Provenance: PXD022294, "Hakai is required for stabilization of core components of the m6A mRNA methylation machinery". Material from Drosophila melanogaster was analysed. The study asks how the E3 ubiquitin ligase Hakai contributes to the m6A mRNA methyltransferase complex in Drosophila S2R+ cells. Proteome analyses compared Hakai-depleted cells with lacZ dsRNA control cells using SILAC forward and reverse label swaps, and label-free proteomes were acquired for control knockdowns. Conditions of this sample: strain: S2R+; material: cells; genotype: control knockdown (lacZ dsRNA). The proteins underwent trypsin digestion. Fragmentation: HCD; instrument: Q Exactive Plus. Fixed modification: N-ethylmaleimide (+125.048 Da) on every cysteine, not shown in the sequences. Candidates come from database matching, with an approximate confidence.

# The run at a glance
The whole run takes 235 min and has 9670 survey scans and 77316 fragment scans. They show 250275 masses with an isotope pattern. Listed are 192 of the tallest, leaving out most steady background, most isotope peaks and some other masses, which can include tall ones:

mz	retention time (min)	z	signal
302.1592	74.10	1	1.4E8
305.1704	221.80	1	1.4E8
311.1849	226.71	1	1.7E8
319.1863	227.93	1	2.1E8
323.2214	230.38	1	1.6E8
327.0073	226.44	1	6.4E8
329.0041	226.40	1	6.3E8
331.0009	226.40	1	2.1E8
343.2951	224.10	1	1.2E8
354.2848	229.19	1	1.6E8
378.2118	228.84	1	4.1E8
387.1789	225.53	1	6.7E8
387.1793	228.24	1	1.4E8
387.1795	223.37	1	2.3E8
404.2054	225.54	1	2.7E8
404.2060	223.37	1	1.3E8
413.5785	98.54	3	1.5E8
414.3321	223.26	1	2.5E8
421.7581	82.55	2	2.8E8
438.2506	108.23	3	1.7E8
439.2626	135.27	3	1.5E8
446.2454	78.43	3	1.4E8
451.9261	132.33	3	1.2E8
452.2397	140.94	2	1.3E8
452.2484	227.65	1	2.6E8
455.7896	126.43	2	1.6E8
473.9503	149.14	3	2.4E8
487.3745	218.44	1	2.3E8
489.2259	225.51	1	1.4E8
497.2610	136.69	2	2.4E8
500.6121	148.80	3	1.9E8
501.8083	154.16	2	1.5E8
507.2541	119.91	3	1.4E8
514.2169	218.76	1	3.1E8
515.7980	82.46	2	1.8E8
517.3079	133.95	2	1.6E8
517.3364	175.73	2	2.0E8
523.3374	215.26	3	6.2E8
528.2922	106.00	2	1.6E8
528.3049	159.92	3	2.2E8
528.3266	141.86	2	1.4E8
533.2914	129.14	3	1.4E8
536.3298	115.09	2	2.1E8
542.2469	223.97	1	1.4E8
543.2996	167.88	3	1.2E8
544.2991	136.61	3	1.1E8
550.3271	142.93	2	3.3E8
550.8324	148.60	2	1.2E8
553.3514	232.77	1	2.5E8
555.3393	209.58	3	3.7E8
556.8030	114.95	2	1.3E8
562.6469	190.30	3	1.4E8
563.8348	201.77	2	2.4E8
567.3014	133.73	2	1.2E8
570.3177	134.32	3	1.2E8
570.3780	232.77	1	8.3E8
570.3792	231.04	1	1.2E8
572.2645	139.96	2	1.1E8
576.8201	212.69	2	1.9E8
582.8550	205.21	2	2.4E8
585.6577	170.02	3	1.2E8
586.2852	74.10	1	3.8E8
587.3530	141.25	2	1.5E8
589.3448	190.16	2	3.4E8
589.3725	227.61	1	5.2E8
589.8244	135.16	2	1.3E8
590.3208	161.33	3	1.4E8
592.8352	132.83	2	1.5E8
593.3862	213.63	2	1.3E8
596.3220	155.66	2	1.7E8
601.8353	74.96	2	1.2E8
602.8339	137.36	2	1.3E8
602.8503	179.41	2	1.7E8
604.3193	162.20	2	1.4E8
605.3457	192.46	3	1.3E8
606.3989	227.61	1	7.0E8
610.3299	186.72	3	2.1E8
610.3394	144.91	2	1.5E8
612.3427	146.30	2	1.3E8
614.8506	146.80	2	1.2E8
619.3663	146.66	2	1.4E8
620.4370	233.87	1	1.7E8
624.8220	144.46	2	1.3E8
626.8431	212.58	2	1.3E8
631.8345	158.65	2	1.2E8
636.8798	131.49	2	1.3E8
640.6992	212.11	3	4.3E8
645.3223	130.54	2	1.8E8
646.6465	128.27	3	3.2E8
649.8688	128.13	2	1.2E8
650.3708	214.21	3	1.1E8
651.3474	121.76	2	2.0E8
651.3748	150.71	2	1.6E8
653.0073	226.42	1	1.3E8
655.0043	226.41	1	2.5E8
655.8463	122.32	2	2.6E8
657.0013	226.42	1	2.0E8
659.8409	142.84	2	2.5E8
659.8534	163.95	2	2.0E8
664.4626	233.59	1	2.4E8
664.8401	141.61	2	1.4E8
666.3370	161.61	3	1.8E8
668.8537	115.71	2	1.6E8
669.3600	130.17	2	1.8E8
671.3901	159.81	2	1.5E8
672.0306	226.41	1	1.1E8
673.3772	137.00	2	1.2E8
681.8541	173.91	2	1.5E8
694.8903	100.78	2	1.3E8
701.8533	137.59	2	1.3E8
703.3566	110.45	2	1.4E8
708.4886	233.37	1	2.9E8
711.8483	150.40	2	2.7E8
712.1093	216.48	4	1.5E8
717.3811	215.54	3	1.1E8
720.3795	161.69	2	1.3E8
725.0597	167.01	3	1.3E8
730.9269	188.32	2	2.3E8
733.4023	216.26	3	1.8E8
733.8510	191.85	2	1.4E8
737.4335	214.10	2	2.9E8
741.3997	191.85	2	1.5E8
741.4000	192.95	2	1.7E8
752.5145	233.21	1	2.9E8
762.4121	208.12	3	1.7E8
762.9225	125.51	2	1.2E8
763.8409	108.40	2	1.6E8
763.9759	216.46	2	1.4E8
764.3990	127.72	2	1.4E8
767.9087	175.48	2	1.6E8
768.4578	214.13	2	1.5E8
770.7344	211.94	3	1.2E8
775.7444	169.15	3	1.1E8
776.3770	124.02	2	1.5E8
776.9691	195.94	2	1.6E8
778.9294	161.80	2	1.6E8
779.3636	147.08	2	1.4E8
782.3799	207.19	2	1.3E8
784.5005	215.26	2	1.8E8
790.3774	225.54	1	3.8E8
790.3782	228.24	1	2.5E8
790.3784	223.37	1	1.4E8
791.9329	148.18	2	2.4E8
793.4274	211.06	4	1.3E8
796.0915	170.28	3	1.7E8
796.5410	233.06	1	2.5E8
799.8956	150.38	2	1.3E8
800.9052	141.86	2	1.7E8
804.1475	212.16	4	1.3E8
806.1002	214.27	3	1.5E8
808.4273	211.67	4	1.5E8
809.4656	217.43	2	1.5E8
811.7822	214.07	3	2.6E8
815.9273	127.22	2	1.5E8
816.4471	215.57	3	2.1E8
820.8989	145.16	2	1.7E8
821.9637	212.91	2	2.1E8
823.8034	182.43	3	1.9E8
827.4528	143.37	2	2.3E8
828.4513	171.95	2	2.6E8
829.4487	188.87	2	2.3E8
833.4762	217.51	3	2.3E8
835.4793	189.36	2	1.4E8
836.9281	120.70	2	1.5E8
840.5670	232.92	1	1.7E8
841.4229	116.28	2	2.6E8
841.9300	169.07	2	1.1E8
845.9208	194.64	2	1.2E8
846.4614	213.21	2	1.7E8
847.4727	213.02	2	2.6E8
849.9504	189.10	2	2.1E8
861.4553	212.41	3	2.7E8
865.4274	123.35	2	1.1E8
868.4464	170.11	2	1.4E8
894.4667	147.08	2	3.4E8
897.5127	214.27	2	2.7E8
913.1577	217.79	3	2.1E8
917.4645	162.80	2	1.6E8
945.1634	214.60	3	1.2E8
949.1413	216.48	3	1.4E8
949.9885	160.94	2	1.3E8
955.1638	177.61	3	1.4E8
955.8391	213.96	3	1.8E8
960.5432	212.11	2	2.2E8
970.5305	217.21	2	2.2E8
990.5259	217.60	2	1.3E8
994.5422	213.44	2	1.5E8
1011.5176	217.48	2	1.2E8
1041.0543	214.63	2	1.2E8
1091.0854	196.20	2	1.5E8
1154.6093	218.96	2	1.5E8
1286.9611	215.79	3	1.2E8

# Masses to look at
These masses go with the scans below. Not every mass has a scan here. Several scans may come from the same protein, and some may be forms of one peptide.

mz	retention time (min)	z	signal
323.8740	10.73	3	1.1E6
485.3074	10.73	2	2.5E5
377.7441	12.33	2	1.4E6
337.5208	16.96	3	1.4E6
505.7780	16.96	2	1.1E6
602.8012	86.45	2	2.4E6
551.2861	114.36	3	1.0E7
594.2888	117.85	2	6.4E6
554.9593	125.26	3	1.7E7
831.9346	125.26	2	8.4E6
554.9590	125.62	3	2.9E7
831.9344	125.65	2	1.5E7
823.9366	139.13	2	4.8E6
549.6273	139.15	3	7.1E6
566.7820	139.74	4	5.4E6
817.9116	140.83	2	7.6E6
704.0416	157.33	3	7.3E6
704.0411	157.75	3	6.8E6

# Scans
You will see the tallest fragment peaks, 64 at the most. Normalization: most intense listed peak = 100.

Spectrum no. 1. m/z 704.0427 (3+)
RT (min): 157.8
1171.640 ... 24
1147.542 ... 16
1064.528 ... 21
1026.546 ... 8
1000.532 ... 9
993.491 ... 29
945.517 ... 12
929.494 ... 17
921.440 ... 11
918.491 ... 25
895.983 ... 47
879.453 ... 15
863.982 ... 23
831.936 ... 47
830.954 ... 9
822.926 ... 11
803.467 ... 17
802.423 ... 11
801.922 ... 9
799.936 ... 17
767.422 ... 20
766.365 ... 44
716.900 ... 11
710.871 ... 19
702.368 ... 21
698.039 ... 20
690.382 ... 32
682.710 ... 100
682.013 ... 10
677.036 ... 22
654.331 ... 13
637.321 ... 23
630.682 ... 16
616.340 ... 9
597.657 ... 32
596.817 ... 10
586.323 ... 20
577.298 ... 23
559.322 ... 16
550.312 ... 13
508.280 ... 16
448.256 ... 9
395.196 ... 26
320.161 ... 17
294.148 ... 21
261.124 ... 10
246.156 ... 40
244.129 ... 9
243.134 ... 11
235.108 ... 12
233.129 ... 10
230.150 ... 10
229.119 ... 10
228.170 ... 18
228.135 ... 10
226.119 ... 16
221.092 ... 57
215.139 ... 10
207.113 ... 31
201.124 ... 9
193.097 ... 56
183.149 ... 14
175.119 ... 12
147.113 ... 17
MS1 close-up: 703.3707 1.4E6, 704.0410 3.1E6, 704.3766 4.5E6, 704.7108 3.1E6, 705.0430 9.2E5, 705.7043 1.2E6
Fragment matches: 147.113 is y1, 294.148 is y2, 395.196 is y3, 508.280 is y4, 637.321 is y5, 766.365 is y6, 879.453 is y7, 993.491 is y8, 1064.528 is y9, 596.817 is y10^2, 654.331 is y11^2, 710.871 is y12^2, 831.936 is y14^2, 895.983 is y15^2, 597.657 is y15^3, 945.517 is y16^2, 630.682 is y16^3, 221.092 is b2, 320.161 is b3, 448.256 is b4, 577.298 is b5, 690.382 is b6, 803.467 is b7, 918.491 is b8, 559.322 is b10^2, 616.340 is b11^2, 801.922 is b14^2, 230.150 is y2-CH4SO, 702.368 is y6-CH4SO, 929.494 is y8-CH4SO, 1000.532 is y9-CH4SO, 799.936 is y14-CH4SO^2, 822.926 is y14-H2O^2, 863.982 is y15-CH4SO^2, 550.312 is b10-H2O^2, 193.097 is a2, 682.710 is precursor-CH4SO^3, 698.039 is precursor-H2O^3, 201.124 is LD-CO internal, 215.139 is IT internal, 228.135 is NL internal, 228.170 is VK internal, 229.119 is LD internal, 243.134 is EI internal, 244.129 is DK internal, 802.423 is b14^2 M+1
Proposed peptides: {"GYVKEILDKANLEEITM(ox)K": "firm"}
Protein: Protein DEK (Dek, Q8T0D3)

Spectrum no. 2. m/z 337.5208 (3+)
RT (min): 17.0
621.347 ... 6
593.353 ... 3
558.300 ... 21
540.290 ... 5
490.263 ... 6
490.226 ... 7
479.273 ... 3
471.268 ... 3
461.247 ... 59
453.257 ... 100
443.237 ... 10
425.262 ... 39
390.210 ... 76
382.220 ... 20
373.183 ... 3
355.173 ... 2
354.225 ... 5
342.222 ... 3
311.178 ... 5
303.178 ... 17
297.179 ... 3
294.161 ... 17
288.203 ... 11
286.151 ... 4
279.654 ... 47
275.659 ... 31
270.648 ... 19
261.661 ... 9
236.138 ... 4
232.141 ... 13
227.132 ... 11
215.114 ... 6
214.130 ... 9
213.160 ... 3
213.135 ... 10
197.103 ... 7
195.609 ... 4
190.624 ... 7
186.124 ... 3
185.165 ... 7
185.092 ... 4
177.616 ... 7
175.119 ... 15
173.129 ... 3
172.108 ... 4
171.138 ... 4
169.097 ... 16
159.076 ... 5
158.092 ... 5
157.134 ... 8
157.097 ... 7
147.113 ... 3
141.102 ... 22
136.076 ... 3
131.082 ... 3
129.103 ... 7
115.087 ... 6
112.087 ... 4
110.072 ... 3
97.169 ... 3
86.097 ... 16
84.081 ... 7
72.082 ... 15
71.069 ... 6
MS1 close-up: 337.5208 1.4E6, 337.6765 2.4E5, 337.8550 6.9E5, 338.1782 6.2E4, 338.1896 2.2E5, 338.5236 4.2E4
Fragment matches: 175.119 is y1, 232.141 is y2, 303.178 is y3, 390.210 is y4, 195.609 is y4^2, 461.247 is y5, 558.300 is y6, 279.654 is y6^2, 214.130 is b2, 382.220 is b4, 453.257 is b5, 227.132 is b5^2, 275.659 is b6^2, 621.347 is b7, 158.092 is y1-NH3, 215.114 is y2-NH3, 286.151 is y3-NH3, 373.183 is y4-NH3, 443.237 is y5-H2O, 540.290 is y6-H2O, 270.648 is y6-H2O^2, 197.103 is b2-NH3, 354.225 is a4, 425.262 is a5, 593.353 is a7, 131.082 is AS-CO internal, 141.102 is PA-CO internal, 159.076 is AS internal, 169.097 is PA internal, 112.087 is Imm-R-NH3
Proposed peptides: {"GRPAAPASAGR": "firm"}
Protein: Protein DEK (Dek, Q8T0D3)

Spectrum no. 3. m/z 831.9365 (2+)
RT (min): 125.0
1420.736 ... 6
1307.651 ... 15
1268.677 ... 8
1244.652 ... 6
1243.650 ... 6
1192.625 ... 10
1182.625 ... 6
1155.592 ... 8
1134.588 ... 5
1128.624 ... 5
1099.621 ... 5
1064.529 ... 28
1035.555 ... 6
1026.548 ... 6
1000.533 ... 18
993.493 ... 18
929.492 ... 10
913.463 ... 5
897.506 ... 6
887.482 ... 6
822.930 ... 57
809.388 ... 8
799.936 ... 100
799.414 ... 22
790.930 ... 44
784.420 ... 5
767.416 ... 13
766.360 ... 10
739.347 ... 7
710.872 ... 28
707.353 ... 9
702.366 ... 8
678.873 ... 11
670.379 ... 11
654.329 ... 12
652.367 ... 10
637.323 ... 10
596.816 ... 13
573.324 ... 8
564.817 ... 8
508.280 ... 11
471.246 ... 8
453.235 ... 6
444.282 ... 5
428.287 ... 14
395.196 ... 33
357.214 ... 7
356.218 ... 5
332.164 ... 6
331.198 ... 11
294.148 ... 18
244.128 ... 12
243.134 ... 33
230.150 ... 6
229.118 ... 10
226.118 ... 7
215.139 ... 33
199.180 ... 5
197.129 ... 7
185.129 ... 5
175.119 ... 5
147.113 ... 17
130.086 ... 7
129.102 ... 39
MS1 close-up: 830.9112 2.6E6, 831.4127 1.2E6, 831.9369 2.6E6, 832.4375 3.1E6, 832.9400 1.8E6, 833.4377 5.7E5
Against scan 1, this peptide measures about 447.25 Da lighter. The peaks in common include scan 1's y4, y5, y6, y8, y9, y10^2, y11^2 and y12^2. Shifted by that mass: that scan's b6 to 243.134 (b2 here), b7 to 356.218 (b3 here), b8 to 471.246 (b4 here).
Fragment matches: 147.113 is y1, 294.148 is y2, 395.196 is y3, 508.280 is y4, 637.323 is y5, 766.360 is y6, 993.493 is y8, 1064.529 is y9, 1192.625 is y10, 596.816 is y10^2, 1307.651 is y11, 654.329 is y11^2, 1420.736 is y12, 710.872 is y12^2, 767.416 is y13^2, 243.134 is b2, 356.218 is b3, 471.246 is b4, 670.379 is b6, 784.420 is b7, 897.506 is b8, 1026.548 is b9, 1155.592 is b10, 1268.677 is b11, 129.102 is y1-H2O, 130.086 is y1-NH3, 230.150 is y2-CH4SO, 331.198 is y3-CH4SO, 444.282 is y4-CH4SO, 573.324 is y5-CH4SO, 702.366 is y6-CH4SO, 929.492 is y8-CH4SO, 1000.533 is y9-CH4SO, 1128.624 is y10-CH4SO, 564.817 is y10-CH4SO^2, 1243.650 is y11-CH4SO, 678.873 is y12-CH4SO^2, 453.235 is b4-H2O, 652.367 is b6-H2O, 215.139 is a2, 799.936 is precursor-CH4SO^2, 822.930 is precursor-H2O^2, 229.118 is LD internal, 244.128 is DK internal, 357.214 is LDK internal, 1244.652 is y11-CH4SO M+1
Proposed peptides: {"EILDKANLEEITM(ox)K": "firm"}
Protein: Protein DEK (Dek, Q8T0D3)

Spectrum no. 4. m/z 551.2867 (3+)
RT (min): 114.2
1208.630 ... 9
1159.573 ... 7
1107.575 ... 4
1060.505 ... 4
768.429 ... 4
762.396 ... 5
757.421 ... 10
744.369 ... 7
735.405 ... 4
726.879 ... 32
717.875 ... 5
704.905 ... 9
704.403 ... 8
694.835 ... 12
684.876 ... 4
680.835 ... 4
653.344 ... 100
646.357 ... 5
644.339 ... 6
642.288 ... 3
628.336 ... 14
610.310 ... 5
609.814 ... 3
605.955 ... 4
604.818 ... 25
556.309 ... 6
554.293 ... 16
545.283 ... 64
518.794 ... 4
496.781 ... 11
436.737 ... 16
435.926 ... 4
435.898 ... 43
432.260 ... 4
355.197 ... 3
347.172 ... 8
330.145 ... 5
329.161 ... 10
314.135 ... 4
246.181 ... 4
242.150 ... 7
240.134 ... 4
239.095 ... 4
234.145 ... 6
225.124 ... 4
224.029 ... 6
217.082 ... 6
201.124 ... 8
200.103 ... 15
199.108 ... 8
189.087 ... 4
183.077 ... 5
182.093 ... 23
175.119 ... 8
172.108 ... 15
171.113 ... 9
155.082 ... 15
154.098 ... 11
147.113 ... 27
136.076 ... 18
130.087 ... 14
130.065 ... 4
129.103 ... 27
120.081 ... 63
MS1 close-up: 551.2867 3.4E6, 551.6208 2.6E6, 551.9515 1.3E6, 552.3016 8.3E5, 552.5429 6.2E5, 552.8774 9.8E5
Fragment matches: 147.113 is y1, 246.181 is y2, 432.260 is y7^2, 496.781 is y8^2, 1107.575 is y9, 554.293 is y9^2, 1208.630 is y10, 604.818 is y10^2, 653.344 is y11^2, 435.898 is y11^3, 726.879 is y12^2, 762.396 is y13^2, 200.103 is b2, 347.172 is b3, 129.103 is y1-H2O, 130.087 is y1-NH3, 225.124 is y4-NH3^2, 644.339 is y11-H2O^2, 717.875 is y12-H2O^2, 182.093 is b2-H2O, 183.077 is b2-NH3, 329.161 is b3-H2O, 330.145 is b3-NH3, 642.288 is b6-H2O, 694.835 is b12-H2O^2, 744.369 is b13-H2O^2, 172.108 is a2, 545.283 is precursor-H2O^3, 171.113 is PT-CO internal, 189.087 is TD-CO internal, 199.108 is PT internal, 217.082 is TD internal, 242.150 is QI internal, 314.135 is PTD internal, 120.081 is Imm-F, 136.076 is Imm-Y
Proposed peptides: {"QAFPTDEQIRGYVK": "firm"}
Protein: Protein DEK (Dek, Q8T0D3)

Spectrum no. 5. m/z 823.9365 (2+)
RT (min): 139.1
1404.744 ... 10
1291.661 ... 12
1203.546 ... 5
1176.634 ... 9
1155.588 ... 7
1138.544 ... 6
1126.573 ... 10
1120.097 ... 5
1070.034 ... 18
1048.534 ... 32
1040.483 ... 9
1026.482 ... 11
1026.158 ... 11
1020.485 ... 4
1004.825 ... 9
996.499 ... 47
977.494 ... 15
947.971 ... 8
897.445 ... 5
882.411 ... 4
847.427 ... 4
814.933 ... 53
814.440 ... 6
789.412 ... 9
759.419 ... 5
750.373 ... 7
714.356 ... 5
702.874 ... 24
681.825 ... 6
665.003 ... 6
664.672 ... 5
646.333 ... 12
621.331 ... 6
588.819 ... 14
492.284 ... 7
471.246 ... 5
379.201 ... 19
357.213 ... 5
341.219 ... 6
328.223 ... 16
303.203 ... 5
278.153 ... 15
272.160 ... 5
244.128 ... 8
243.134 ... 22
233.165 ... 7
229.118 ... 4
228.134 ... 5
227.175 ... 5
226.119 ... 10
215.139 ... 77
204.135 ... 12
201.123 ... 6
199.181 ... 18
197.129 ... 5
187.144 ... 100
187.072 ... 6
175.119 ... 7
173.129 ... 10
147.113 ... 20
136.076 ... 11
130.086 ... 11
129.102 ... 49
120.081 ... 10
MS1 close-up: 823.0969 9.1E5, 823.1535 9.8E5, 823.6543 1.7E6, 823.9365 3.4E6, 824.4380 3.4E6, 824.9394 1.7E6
Relative to scan 3, this peptide measures about 16.00 Da lighter. Recurring here: that scan's b2, b4, b10 and y1. Moved by the same mass: that scan's y2 to 278.153, y3 to 379.201, y4 to 492.284, y5 to 621.331, y6 to 750.373.
Fragment matches: 147.113 is y1, 278.153 is y2, 379.201 is y3, 492.284 is y4, 621.331 is y5, 750.373 is y6, 977.494 is y8, 1048.534 is y9, 1176.634 is y10, 588.819 is y10^2, 1291.661 is y11, 646.333 is y11^2, 1404.744 is y12, 702.874 is y12^2, 759.419 is y13^2, 243.134 is b2, 471.246 is b4, 1155.588 is b10, 129.102 is y1-H2O, 130.086 is y1-NH3, 215.139 is a2, 328.223 is a3, 814.933 is precursor-H2O^2, 199.181 is IL-CO internal, 201.123 is LD-CO internal, 227.175 is IL internal, 228.134 is NL internal, 229.118 is LD internal, 244.128 is DK internal, 357.213 is LDK internal
Proposed peptides: {"EILDKANLEEITMK": "firm"}
Protein: Protein DEK (Dek, Q8T0D3)

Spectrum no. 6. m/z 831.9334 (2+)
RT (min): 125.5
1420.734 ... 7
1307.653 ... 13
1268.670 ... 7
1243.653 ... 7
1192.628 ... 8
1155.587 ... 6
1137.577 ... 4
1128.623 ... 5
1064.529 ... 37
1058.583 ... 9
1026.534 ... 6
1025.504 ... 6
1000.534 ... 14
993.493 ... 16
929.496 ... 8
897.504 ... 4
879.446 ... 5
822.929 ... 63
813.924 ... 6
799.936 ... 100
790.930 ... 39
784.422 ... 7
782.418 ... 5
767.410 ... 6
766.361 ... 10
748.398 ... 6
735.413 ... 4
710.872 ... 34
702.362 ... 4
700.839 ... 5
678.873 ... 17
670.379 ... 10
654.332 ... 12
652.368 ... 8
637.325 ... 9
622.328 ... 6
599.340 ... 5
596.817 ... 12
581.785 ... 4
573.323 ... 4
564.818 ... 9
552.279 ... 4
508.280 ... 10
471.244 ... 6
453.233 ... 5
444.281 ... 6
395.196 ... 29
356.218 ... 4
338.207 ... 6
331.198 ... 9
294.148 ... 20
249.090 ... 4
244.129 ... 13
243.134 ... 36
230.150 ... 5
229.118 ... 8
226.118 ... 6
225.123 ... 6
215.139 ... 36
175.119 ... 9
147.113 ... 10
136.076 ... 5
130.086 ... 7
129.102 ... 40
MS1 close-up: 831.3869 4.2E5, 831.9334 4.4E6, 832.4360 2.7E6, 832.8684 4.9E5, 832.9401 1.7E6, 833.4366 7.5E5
The same precursor as scan 3 and at about the same time. Shared peaks include that scan's y9, y10, y10^2, y11, y11^2, y12, y12^2 and y13^2.
Fragment matches: 147.113 is y1, 294.148 is y2, 395.196 is y3, 508.280 is y4, 637.325 is y5, 766.361 is y6, 879.446 is y7, 993.493 is y8, 1064.529 is y9, 1192.628 is y10, 596.817 is y10^2, 1307.653 is y11, 654.332 is y11^2, 1420.734 is y12, 710.872 is y12^2, 767.410 is y13^2, 243.134 is b2, 356.218 is b3, 471.244 is b4, 599.340 is b5, 670.379 is b6, 784.422 is b7, 897.504 is b8, 1026.534 is b9, 1155.587 is b10, 1268.670 is b11, 129.102 is y1-H2O, 130.086 is y1-NH3, 230.150 is y2-CH4SO, 331.198 is y3-CH4SO, 444.281 is y4-CH4SO, 573.323 is y5-CH4SO, 929.496 is y8-CH4SO, 1000.534 is y9-CH4SO, 1128.623 is y10-CH4SO, 564.818 is y10-CH4SO^2, 1243.653 is y11-CH4SO, 622.328 is y11-CH4SO^2, 678.873 is y12-CH4SO^2, 702.362 is y12-NH3^2, 735.413 is y13-CH4SO^2, 225.123 is b2-H2O, 338.207 is b3-H2O, 453.233 is b4-H2O, 652.368 is b6-H2O, 1137.577 is b10-H2O, 215.139 is a2, 799.936 is precursor-CH4SO^2, 822.929 is precursor-H2O^2, 229.118 is LD internal, 244.129 is DK internal, 249.090 is TM(ox) internal
Proposed peptides: {"EILDKANLEEITM(ox)K": "firm"}
Protein: Protein DEK (Dek, Q8T0D3)

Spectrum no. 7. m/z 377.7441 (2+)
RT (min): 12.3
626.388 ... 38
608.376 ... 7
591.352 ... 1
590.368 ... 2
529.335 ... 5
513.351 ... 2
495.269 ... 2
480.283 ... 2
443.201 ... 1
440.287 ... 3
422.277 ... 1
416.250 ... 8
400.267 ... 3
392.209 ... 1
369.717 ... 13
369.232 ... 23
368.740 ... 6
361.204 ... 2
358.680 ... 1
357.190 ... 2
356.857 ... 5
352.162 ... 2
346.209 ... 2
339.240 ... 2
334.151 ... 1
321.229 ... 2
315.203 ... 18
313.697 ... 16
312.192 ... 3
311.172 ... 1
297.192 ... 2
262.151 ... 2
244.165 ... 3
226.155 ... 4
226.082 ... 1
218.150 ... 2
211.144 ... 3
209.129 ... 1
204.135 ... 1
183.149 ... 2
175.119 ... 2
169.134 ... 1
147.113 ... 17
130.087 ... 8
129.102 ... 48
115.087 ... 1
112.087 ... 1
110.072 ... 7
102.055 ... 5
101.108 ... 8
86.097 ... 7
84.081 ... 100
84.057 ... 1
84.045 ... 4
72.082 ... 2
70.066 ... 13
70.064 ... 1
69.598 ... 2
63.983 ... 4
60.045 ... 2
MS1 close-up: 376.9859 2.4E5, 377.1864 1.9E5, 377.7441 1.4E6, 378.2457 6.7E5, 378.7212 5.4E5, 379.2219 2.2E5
Fragment matches: 147.113 is y1, 218.150 is y2, 315.203 is y3, 416.250 is y4, 529.335 is y5, 626.388 is y6, 313.697 is y6^2, 226.155 is b2, 339.240 is b3, 440.287 is b4, 608.376 is b6, 129.102 is y1-H2O, 130.087 is y1-NH3, 297.192 is y3-H2O, 209.129 is b2-NH3, 321.229 is b3-H2O, 422.277 is b4-H2O, 590.368 is b6-H2O, 591.352 is b6-NH3, 101.108 is a1, 368.740 is precursor-H2O^2, 369.232 is precursor-NH3^2, 183.149 is PI-CO internal, 211.144 is PI internal, 312.192 is PIT internal, 480.283 is PITPA internal, 70.066 is Imm-P, 84.081 is Imm-K-NH3, 86.097 is Imm-L/I
Proposed peptides: {"KPITPAK": "firm"}
Protein: Protein DEK (Dek, Q8T0D3)

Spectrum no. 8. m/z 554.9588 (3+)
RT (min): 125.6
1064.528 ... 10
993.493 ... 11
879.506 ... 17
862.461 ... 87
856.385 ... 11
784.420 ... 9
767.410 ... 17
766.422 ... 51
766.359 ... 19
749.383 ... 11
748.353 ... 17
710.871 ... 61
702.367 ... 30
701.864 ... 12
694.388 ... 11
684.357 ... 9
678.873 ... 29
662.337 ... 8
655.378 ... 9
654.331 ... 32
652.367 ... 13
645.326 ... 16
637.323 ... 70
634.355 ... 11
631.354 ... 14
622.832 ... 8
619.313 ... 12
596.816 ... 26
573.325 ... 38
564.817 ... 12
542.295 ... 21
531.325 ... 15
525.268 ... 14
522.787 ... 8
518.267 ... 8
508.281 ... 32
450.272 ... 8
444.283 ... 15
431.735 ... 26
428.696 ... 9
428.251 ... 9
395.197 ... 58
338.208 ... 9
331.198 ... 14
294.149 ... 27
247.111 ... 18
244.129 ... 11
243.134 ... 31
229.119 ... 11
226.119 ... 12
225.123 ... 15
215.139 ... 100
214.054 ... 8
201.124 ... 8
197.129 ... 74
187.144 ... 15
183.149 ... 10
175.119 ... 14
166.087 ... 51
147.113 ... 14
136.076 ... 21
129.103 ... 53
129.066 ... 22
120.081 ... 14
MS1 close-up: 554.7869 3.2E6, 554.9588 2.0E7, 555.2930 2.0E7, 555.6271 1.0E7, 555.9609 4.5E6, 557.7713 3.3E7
Same neutral mass as scan 6, in a different charge state and at about the same time. Shared peaks include scan 6's y5, y6, y8, y9, y10^2, y11^2, y12^2 and y13^2.
Fragment matches: 147.113 is y1, 294.149 is y2, 395.197 is y3, 508.281 is y4, 637.323 is y5, 766.359 is y6, 993.493 is y8, 1064.528 is y9, 596.816 is y10^2, 654.331 is y11^2, 710.871 is y12^2, 767.410 is y13^2, 243.134 is b2, 784.420 is b7, 129.103 is y1-H2O, 331.198 is y3-CH4SO, 444.283 is y4-CH4SO, 573.325 is y5-CH4SO, 619.313 is y5-H2O, 702.367 is y6-CH4SO, 748.353 is y6-H2O, 564.817 is y10-CH4SO^2, 645.326 is y11-H2O^2, 678.873 is y12-CH4SO^2, 701.864 is y12-H2O^2, 225.123 is b2-H2O, 338.208 is b3-H2O, 652.367 is b6-H2O, 215.139 is a2, 201.124 is LD-CO internal, 229.119 is LD internal, 244.129 is DK internal, 428.251 is LDKA internal
Proposed peptides: {"EILDKANLEEITM(ox)K": "firm"}
Protein: Protein DEK (Dek, Q8T0D3)

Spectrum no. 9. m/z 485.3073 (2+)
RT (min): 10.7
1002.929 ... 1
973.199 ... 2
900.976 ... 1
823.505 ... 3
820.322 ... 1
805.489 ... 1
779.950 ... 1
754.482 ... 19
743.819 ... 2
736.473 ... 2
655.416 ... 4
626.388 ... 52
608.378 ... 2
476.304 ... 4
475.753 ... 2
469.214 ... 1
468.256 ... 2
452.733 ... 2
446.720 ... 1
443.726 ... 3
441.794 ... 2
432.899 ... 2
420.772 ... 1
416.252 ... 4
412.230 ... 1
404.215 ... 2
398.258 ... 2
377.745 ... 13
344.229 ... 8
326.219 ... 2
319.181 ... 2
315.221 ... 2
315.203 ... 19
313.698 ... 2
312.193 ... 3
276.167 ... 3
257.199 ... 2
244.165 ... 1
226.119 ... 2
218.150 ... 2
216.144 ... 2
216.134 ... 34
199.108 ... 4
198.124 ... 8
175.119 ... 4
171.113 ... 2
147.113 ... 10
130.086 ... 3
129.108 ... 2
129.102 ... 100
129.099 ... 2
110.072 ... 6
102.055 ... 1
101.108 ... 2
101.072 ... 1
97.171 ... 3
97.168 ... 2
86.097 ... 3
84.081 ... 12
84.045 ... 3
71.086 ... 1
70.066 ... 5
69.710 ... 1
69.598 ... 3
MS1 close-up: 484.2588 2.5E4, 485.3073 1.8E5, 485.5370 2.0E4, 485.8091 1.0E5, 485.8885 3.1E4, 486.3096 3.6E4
Compared with scan 7, this peptide measures about 215.13 Da heavier. The peaks in common include scan 7's y1, y2, y3, y4, y6 and y6^2. Shifted by that mass: that scan's b4 to 655.416 (b6 here), b6 to 823.505 (b8 here).
Fragment matches: 147.113 is y1, 218.150 is y2, 315.203 is y3, 416.252 is y4, 626.388 is y6, 313.698 is y6^2, 754.482 is y7, 377.745 is y7^2, 441.794 is y8^2, 216.134 is b2, 344.229 is b3, 655.416 is b6, 823.505 is b8, 129.102 is y1-H2O, 130.086 is y1-NH3, 608.378 is y6-H2O, 736.473 is y7-H2O, 198.124 is b2-H2O, 199.108 is b2-NH3, 326.219 is b3-H2O, 805.489 is b8-H2O, 476.304 is precursor-H2O^2, 257.199 is KK internal, 312.193 is PIT internal, 70.066 is Imm-P, 84.081 is Imm-K-NH3, 86.097 is Imm-L/I, 101.108 is Imm-K
Proposed peptides: {"SKKPITPAK": "firm"}
Protein: Protein DEK (Dek, Q8T0D3)

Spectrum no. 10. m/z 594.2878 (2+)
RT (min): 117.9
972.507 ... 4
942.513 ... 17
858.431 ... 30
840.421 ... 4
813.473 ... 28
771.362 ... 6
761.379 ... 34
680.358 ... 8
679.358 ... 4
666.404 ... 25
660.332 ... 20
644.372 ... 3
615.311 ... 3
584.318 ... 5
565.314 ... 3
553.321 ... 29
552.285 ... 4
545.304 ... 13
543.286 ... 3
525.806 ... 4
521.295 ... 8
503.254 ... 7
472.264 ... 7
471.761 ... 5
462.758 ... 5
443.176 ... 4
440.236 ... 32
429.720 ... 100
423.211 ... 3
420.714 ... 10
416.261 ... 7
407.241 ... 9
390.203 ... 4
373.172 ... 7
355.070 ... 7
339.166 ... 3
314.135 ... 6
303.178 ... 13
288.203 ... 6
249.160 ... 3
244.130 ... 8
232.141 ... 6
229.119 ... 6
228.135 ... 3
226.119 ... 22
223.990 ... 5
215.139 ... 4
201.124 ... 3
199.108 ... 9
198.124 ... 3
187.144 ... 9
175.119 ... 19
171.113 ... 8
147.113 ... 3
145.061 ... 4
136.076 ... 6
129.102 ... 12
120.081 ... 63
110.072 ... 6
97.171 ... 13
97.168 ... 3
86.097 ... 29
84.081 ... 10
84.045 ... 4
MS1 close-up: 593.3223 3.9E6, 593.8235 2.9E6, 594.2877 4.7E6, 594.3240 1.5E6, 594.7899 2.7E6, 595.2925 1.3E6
Fragment matches: 175.119 is y1, 288.203 is y2, 416.261 is y3, 545.304 is y4, 660.332 is y5, 761.379 is y6, 858.431 is y7, 429.720 is y7^2, 503.254 is y8^2, 840.421 is y7-H2O, 420.714 is y7-H2O^2, 84.045 is a1, 171.113 is PT-CO internal, 199.108 is PT internal, 314.135 is PTD internal, 443.176 is PTDE internal, 86.097 is Imm-L/I, 120.081 is Imm-F
Proposed peptides: {"(pyro)-QAFPTDEQIR": "firm"}
Protein: Protein DEK (Dek, Q8T0D3)
Probable second peptide in the scan: GSVEFLLHAGR, 2+, precursor 593.32. Ions: 145.061 is b2, 232.141 is y2, 244.130 is b3, 303.178 is y3, 373.172 is b4, 440.236 is y4, 553.321 is y5, 666.404 is y6, 813.473 is y7, 942.513 is y8

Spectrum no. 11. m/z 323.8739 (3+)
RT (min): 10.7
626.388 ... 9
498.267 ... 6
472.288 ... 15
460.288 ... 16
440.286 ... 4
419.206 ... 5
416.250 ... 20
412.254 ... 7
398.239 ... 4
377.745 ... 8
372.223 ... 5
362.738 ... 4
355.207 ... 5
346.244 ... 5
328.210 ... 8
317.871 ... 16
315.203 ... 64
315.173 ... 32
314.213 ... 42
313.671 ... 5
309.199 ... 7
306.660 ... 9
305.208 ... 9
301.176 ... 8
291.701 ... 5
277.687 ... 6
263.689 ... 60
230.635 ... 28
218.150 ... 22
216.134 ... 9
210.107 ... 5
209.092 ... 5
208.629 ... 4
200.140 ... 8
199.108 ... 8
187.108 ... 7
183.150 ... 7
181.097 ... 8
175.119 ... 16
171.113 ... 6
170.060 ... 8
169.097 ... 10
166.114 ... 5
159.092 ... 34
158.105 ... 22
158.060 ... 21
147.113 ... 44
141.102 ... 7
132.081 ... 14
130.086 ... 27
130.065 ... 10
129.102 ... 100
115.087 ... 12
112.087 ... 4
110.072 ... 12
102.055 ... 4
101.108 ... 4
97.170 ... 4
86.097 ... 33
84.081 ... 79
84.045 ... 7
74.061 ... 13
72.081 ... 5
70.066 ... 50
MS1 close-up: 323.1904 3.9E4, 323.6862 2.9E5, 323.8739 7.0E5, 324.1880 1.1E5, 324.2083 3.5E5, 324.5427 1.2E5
Same neutral mass as scan 9, at another charge and at about the same time. The peaks in common include that scan's b2, y1, y2, y3, y4, y6 and y7^2.
Fragment matches: 147.113 is y1, 74.061 is y1^2, 218.150 is y2, 315.203 is y3, 158.105 is y3^2, 416.250 is y4, 208.629 is y4^2, 626.388 is y6, 377.745 is y7^2, 216.134 is b2, 277.687 is b5^2, 328.210 is b6^2, 412.254 is b8^2, 129.102 is y1-H2O, 130.086 is y1-NH3, 200.140 is y2-H2O, 398.239 is y4-H2O, 199.108 is b2-NH3, 317.871 is precursor-H2O^3, 440.286 is KPIT internal, 70.066 is Imm-P, 84.081 is Imm-K-NH3, 86.097 is Imm-L/I, 101.108 is Imm-K
Proposed peptides: {"SKKPITPAK": "firm"}
Protein: Protein DEK (Dek, Q8T0D3)

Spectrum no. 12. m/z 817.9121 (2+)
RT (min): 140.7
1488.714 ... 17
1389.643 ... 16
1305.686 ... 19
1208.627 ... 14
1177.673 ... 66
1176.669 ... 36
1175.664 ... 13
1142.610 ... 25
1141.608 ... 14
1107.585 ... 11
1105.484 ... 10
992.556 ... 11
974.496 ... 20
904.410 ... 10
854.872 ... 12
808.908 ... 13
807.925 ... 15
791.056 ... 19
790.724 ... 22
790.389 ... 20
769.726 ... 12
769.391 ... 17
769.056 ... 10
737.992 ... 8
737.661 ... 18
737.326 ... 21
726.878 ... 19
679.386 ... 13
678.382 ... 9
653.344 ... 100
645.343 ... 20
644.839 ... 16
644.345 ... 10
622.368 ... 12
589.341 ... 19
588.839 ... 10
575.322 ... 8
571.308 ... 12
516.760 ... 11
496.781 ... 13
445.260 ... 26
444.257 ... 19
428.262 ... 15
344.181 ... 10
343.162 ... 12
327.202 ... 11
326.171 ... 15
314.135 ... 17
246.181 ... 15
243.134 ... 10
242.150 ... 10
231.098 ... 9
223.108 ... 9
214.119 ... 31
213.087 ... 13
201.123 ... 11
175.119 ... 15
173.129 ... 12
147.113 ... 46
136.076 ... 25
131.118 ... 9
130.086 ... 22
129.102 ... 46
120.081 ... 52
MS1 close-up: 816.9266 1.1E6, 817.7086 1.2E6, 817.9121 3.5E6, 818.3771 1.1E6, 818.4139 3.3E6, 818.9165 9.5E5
Relative to scan 4, the neutral mass is about 17.03 Da lighter. Recurring here: that scan's y1, y2, y8^2, y9, y10, y11^2 and y12^2.
Fragment matches: 147.113 is y1, 246.181 is y2, 622.368 is y5, 992.556 is y8, 496.781 is y8^2, 1107.585 is y9, 1208.627 is y10, 1305.686 is y11, 653.344 is y11^2, 726.878 is y12^2, 1389.643 is b12, 1488.714 is b13, 129.102 is y1-H2O, 130.086 is y1-NH3, 644.345 is y11-H2O^2, 808.908 is precursor-H2O^2, 314.135 is PTD internal, 120.081 is Imm-F, 136.076 is Imm-Y
Proposed peptides: {"(pyro)-QAFPTDEQIRGYVK": "firm"}
Protein: Protein DEK (Dek, Q8T0D3)

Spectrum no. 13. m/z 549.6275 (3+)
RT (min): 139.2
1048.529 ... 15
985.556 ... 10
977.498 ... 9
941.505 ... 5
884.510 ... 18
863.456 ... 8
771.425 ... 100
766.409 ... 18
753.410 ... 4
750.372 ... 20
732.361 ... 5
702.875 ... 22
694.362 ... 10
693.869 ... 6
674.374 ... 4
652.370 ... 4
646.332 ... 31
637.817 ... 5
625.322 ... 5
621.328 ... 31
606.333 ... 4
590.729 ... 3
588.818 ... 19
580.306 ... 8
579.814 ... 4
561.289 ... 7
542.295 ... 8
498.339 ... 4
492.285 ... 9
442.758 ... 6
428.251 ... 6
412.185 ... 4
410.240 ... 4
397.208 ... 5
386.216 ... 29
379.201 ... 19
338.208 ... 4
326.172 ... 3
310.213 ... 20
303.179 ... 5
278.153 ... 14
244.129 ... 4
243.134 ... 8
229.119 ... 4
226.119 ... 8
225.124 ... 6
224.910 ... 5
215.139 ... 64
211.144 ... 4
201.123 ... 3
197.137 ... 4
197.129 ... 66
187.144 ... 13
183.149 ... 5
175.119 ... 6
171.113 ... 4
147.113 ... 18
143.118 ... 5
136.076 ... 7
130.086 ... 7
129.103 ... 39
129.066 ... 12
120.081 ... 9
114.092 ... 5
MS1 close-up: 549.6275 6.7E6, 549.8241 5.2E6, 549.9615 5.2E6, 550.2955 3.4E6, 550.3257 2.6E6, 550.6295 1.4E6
Same neutral mass as scan 5, at another charge and at about the same time. The peaks in common include scan 5's y4, y5, y6, y8, y9, y10^2, y11^2 and y12^2.
Fragment matches: 147.113 is y1, 278.153 is y2, 379.201 is y3, 492.285 is y4, 621.328 is y5, 750.372 is y6, 863.456 is y7, 977.498 is y8, 1048.529 is y9, 588.818 is y10^2, 646.332 is y11^2, 702.875 is y12^2, 243.134 is b2, 129.103 is y1-H2O, 130.086 is y1-NH3, 732.361 is y6-H2O, 579.814 is y10-H2O^2, 580.306 is y10-NH3^2, 637.817 is y11-NH3^2, 693.869 is y12-H2O^2, 694.362 is y12-NH3^2, 225.124 is b2-H2O, 338.208 is b3-H2O, 652.370 is b6-H2O, 766.409 is b7-H2O, 215.139 is a2, 201.123 is LD-CO internal, 229.119 is LD internal, 244.129 is DK internal, 428.251 is LDKA internal
Proposed peptides: {"EILDKANLEEITMK": "firm"}
Protein: Protein DEK (Dek, Q8T0D3)
Probable second peptide in the scan: ITIPLADVEK, 2+, precursor 549.82. Ions: 561.289 is y5, 674.374 is y6, 771.425 is y7, 884.510 is y8, 985.556 is y9

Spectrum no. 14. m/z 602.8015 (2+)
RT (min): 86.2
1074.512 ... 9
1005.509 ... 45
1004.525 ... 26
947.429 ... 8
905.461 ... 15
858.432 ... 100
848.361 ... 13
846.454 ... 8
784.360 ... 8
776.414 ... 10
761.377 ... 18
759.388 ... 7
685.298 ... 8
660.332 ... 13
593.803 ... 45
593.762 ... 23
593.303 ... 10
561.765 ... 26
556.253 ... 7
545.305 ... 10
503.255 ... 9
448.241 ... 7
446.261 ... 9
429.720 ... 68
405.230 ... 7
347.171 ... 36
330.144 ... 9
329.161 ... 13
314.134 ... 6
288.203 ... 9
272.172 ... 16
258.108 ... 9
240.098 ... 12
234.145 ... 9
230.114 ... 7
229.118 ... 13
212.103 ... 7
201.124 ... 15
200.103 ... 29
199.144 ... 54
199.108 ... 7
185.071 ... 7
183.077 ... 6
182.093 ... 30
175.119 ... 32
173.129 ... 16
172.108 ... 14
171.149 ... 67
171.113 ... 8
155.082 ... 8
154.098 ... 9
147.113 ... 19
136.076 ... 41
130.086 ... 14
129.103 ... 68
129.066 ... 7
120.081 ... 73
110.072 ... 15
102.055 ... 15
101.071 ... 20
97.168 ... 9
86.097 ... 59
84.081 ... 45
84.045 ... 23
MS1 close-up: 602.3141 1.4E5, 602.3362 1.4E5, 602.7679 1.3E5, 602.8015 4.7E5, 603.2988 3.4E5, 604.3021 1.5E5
Against scan 10, the neutral mass is about 17.03 Da heavier. Recurring here: that scan's y1, y2, y4, y5, y6, y7, y7^2 and y8^2.
Fragment matches: 175.119 is y1, 288.203 is y2, 545.305 is y4, 660.332 is y5, 761.377 is y6, 858.432 is y7, 429.720 is y7^2, 1005.509 is y8, 503.255 is y8^2, 200.103 is b2, 347.171 is b3, 182.093 is b2-H2O, 183.077 is b2-NH3, 329.161 is b3-H2O, 330.144 is b3-NH3, 101.071 is a1, 172.108 is a2, 593.803 is precursor-H2O^2, 171.113 is PT-CO internal, 199.108 is PT internal, 230.114 is EQ-CO internal, 240.098 is EQ-H2O internal, 258.108 is EQ internal, 314.134 is PTD internal, 84.045 is Imm-E-H2O, 86.097 is Imm-L/I, 102.055 is Imm-E, 120.081 is Imm-F
Proposed peptides: {"QAFPTDEQIR": "firm"}
Protein: Protein DEK (Dek, Q8T0D3)
Probable second peptide in the scan: VVVEQTVDVSK, 2+, precursor 601.84. Ions: 147.113 is y1, 199.144 is b2, 234.145 is y2, 448.241 is y4, 776.414 is y7, 905.461 is y8, 1004.525 is y9

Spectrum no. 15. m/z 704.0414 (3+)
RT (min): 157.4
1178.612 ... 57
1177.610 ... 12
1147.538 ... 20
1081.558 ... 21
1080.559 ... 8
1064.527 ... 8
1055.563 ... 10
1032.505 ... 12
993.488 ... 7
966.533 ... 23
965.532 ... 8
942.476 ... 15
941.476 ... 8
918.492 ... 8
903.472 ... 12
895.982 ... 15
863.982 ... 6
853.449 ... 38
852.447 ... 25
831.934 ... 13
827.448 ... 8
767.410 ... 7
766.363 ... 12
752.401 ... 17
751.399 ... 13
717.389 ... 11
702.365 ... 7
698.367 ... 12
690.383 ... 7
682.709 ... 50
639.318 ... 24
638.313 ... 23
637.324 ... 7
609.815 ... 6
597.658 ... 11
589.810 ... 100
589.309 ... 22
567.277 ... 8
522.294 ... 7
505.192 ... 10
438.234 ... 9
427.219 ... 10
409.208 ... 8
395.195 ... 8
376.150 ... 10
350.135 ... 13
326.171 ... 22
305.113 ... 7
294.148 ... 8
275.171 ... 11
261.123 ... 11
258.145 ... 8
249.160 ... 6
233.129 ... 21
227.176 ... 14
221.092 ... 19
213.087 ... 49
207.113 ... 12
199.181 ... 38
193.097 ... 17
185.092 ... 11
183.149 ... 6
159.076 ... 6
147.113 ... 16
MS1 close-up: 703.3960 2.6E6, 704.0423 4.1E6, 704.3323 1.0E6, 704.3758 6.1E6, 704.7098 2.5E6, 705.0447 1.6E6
Same precursor as scan 1 and at about the same time. Shared peaks include that scan's y3, y5, y6, y8, y9, y14^2, y15^2 and y15^3.
Fragment matches: 147.113 is y1, 294.148 is y2, 395.195 is y3, 637.324 is y5, 766.363 is y6, 993.488 is y8, 1064.527 is y9, 767.410 is y13^2, 831.934 is y14^2, 895.982 is y15^2, 597.658 is y15^3, 221.092 is b2, 690.383 is b6, 918.492 is b8, 702.365 is y12-NH3^2, 863.982 is y15-CH4SO^2, 193.097 is a2, 682.709 is precursor-CH4SO^3, 698.367 is precursor-NH3^3, 1055.563 is precursor^2
Proposed peptides: {"GYVKEILDKANLEEITM(ox)K": "firm"}
Protein: Protein DEK (Dek, Q8T0D3)

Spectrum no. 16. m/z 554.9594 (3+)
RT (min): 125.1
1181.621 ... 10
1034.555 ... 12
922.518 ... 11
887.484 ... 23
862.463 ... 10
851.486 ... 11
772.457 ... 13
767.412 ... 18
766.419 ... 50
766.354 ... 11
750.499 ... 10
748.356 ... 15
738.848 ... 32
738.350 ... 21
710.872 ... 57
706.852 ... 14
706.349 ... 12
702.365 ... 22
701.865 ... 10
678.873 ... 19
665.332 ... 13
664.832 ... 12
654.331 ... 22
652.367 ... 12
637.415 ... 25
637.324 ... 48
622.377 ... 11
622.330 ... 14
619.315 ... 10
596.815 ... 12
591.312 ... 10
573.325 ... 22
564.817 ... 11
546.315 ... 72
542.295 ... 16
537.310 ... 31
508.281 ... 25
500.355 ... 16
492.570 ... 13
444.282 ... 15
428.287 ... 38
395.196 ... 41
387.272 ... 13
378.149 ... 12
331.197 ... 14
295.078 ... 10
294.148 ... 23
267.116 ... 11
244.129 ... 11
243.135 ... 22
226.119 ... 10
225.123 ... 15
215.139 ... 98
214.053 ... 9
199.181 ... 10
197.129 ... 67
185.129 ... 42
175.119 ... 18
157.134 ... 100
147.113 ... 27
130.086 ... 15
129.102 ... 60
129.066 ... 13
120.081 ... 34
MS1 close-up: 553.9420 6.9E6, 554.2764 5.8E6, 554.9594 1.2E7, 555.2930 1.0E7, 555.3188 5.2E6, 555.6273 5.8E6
Same precursor as scan 8 and at about the same time. Recurring here: scan 8's y2, y3, y4, y5, y10^2, y11^2, y12^2 and y13^2.
Fragment matches: 147.113 is y1, 294.148 is y2, 395.196 is y3, 508.281 is y4, 637.324 is y5, 596.815 is y10^2, 654.331 is y11^2, 710.872 is y12^2, 767.412 is y13^2, 243.135 is b2, 129.102 is y1-H2O, 130.086 is y1-NH3, 331.197 is y3-CH4SO, 444.282 is y4-CH4SO, 573.325 is y5-CH4SO, 619.315 is y5-H2O, 748.356 is y6-H2O, 564.817 is y10-CH4SO^2, 622.330 is y11-CH4SO^2, 678.873 is y12-CH4SO^2, 701.865 is y12-H2O^2, 702.365 is y12-NH3^2, 225.123 is b2-H2O, 652.367 is b6-H2O, 215.139 is a2
Proposed peptides: {"EILDKANLEEITM(ox)K": "firm"}
Protein: Protein DEK (Dek, Q8T0D3)
Probable second peptide in the scan: ALM(ox)M(ox)FFDSEKPALK, 3+, precursor 553.94. Ions: 185.129 is b2, 428.287 is y4, 772.457 is y7, 887.484 is y8, 1034.555 is y9, 1181.621 is y10

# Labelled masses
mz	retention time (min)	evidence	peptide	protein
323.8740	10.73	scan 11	SKKPITPAK	Dek
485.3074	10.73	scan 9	SKKPITPAK	Dek
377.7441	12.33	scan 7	KPITPAK	Dek
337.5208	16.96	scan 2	GRPAAPASAGR	Dek
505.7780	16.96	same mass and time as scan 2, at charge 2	GRPAAPASAGR	Dek
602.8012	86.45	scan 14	QAFPTDEQIR	Dek
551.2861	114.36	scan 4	QAFPTDEQIRGYVK	Dek
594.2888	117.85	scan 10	(pyro)-QAFPTDEQIR	Dek
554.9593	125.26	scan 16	EILDKANLEEITM(ox)K	Dek
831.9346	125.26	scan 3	EILDKANLEEITM(ox)K	Dek
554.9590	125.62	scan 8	EILDKANLEEITM(ox)K	Dek
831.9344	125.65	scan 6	EILDKANLEEITM(ox)K	Dek
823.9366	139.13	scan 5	EILDKANLEEITMK	Dek
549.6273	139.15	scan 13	EILDKANLEEITMK	Dek
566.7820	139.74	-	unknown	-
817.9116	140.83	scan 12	(pyro)-QAFPTDEQIRGYVK	Dek
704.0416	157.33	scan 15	GYVKEILDKANLEEITM(ox)K	Dek
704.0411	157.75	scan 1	GYVKEILDKANLEEITM(ox)K	Dek

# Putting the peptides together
- Scans 1, 2, 3, 4, 5, 6, 7, 8, 9, 10, 11, 12, 13, 14, 15 and 16: 7 peptides of Protein DEK (Dek, Q8T0D3). These scans cover residues 495-505, 552-560 and 610-637 of its 669 residues.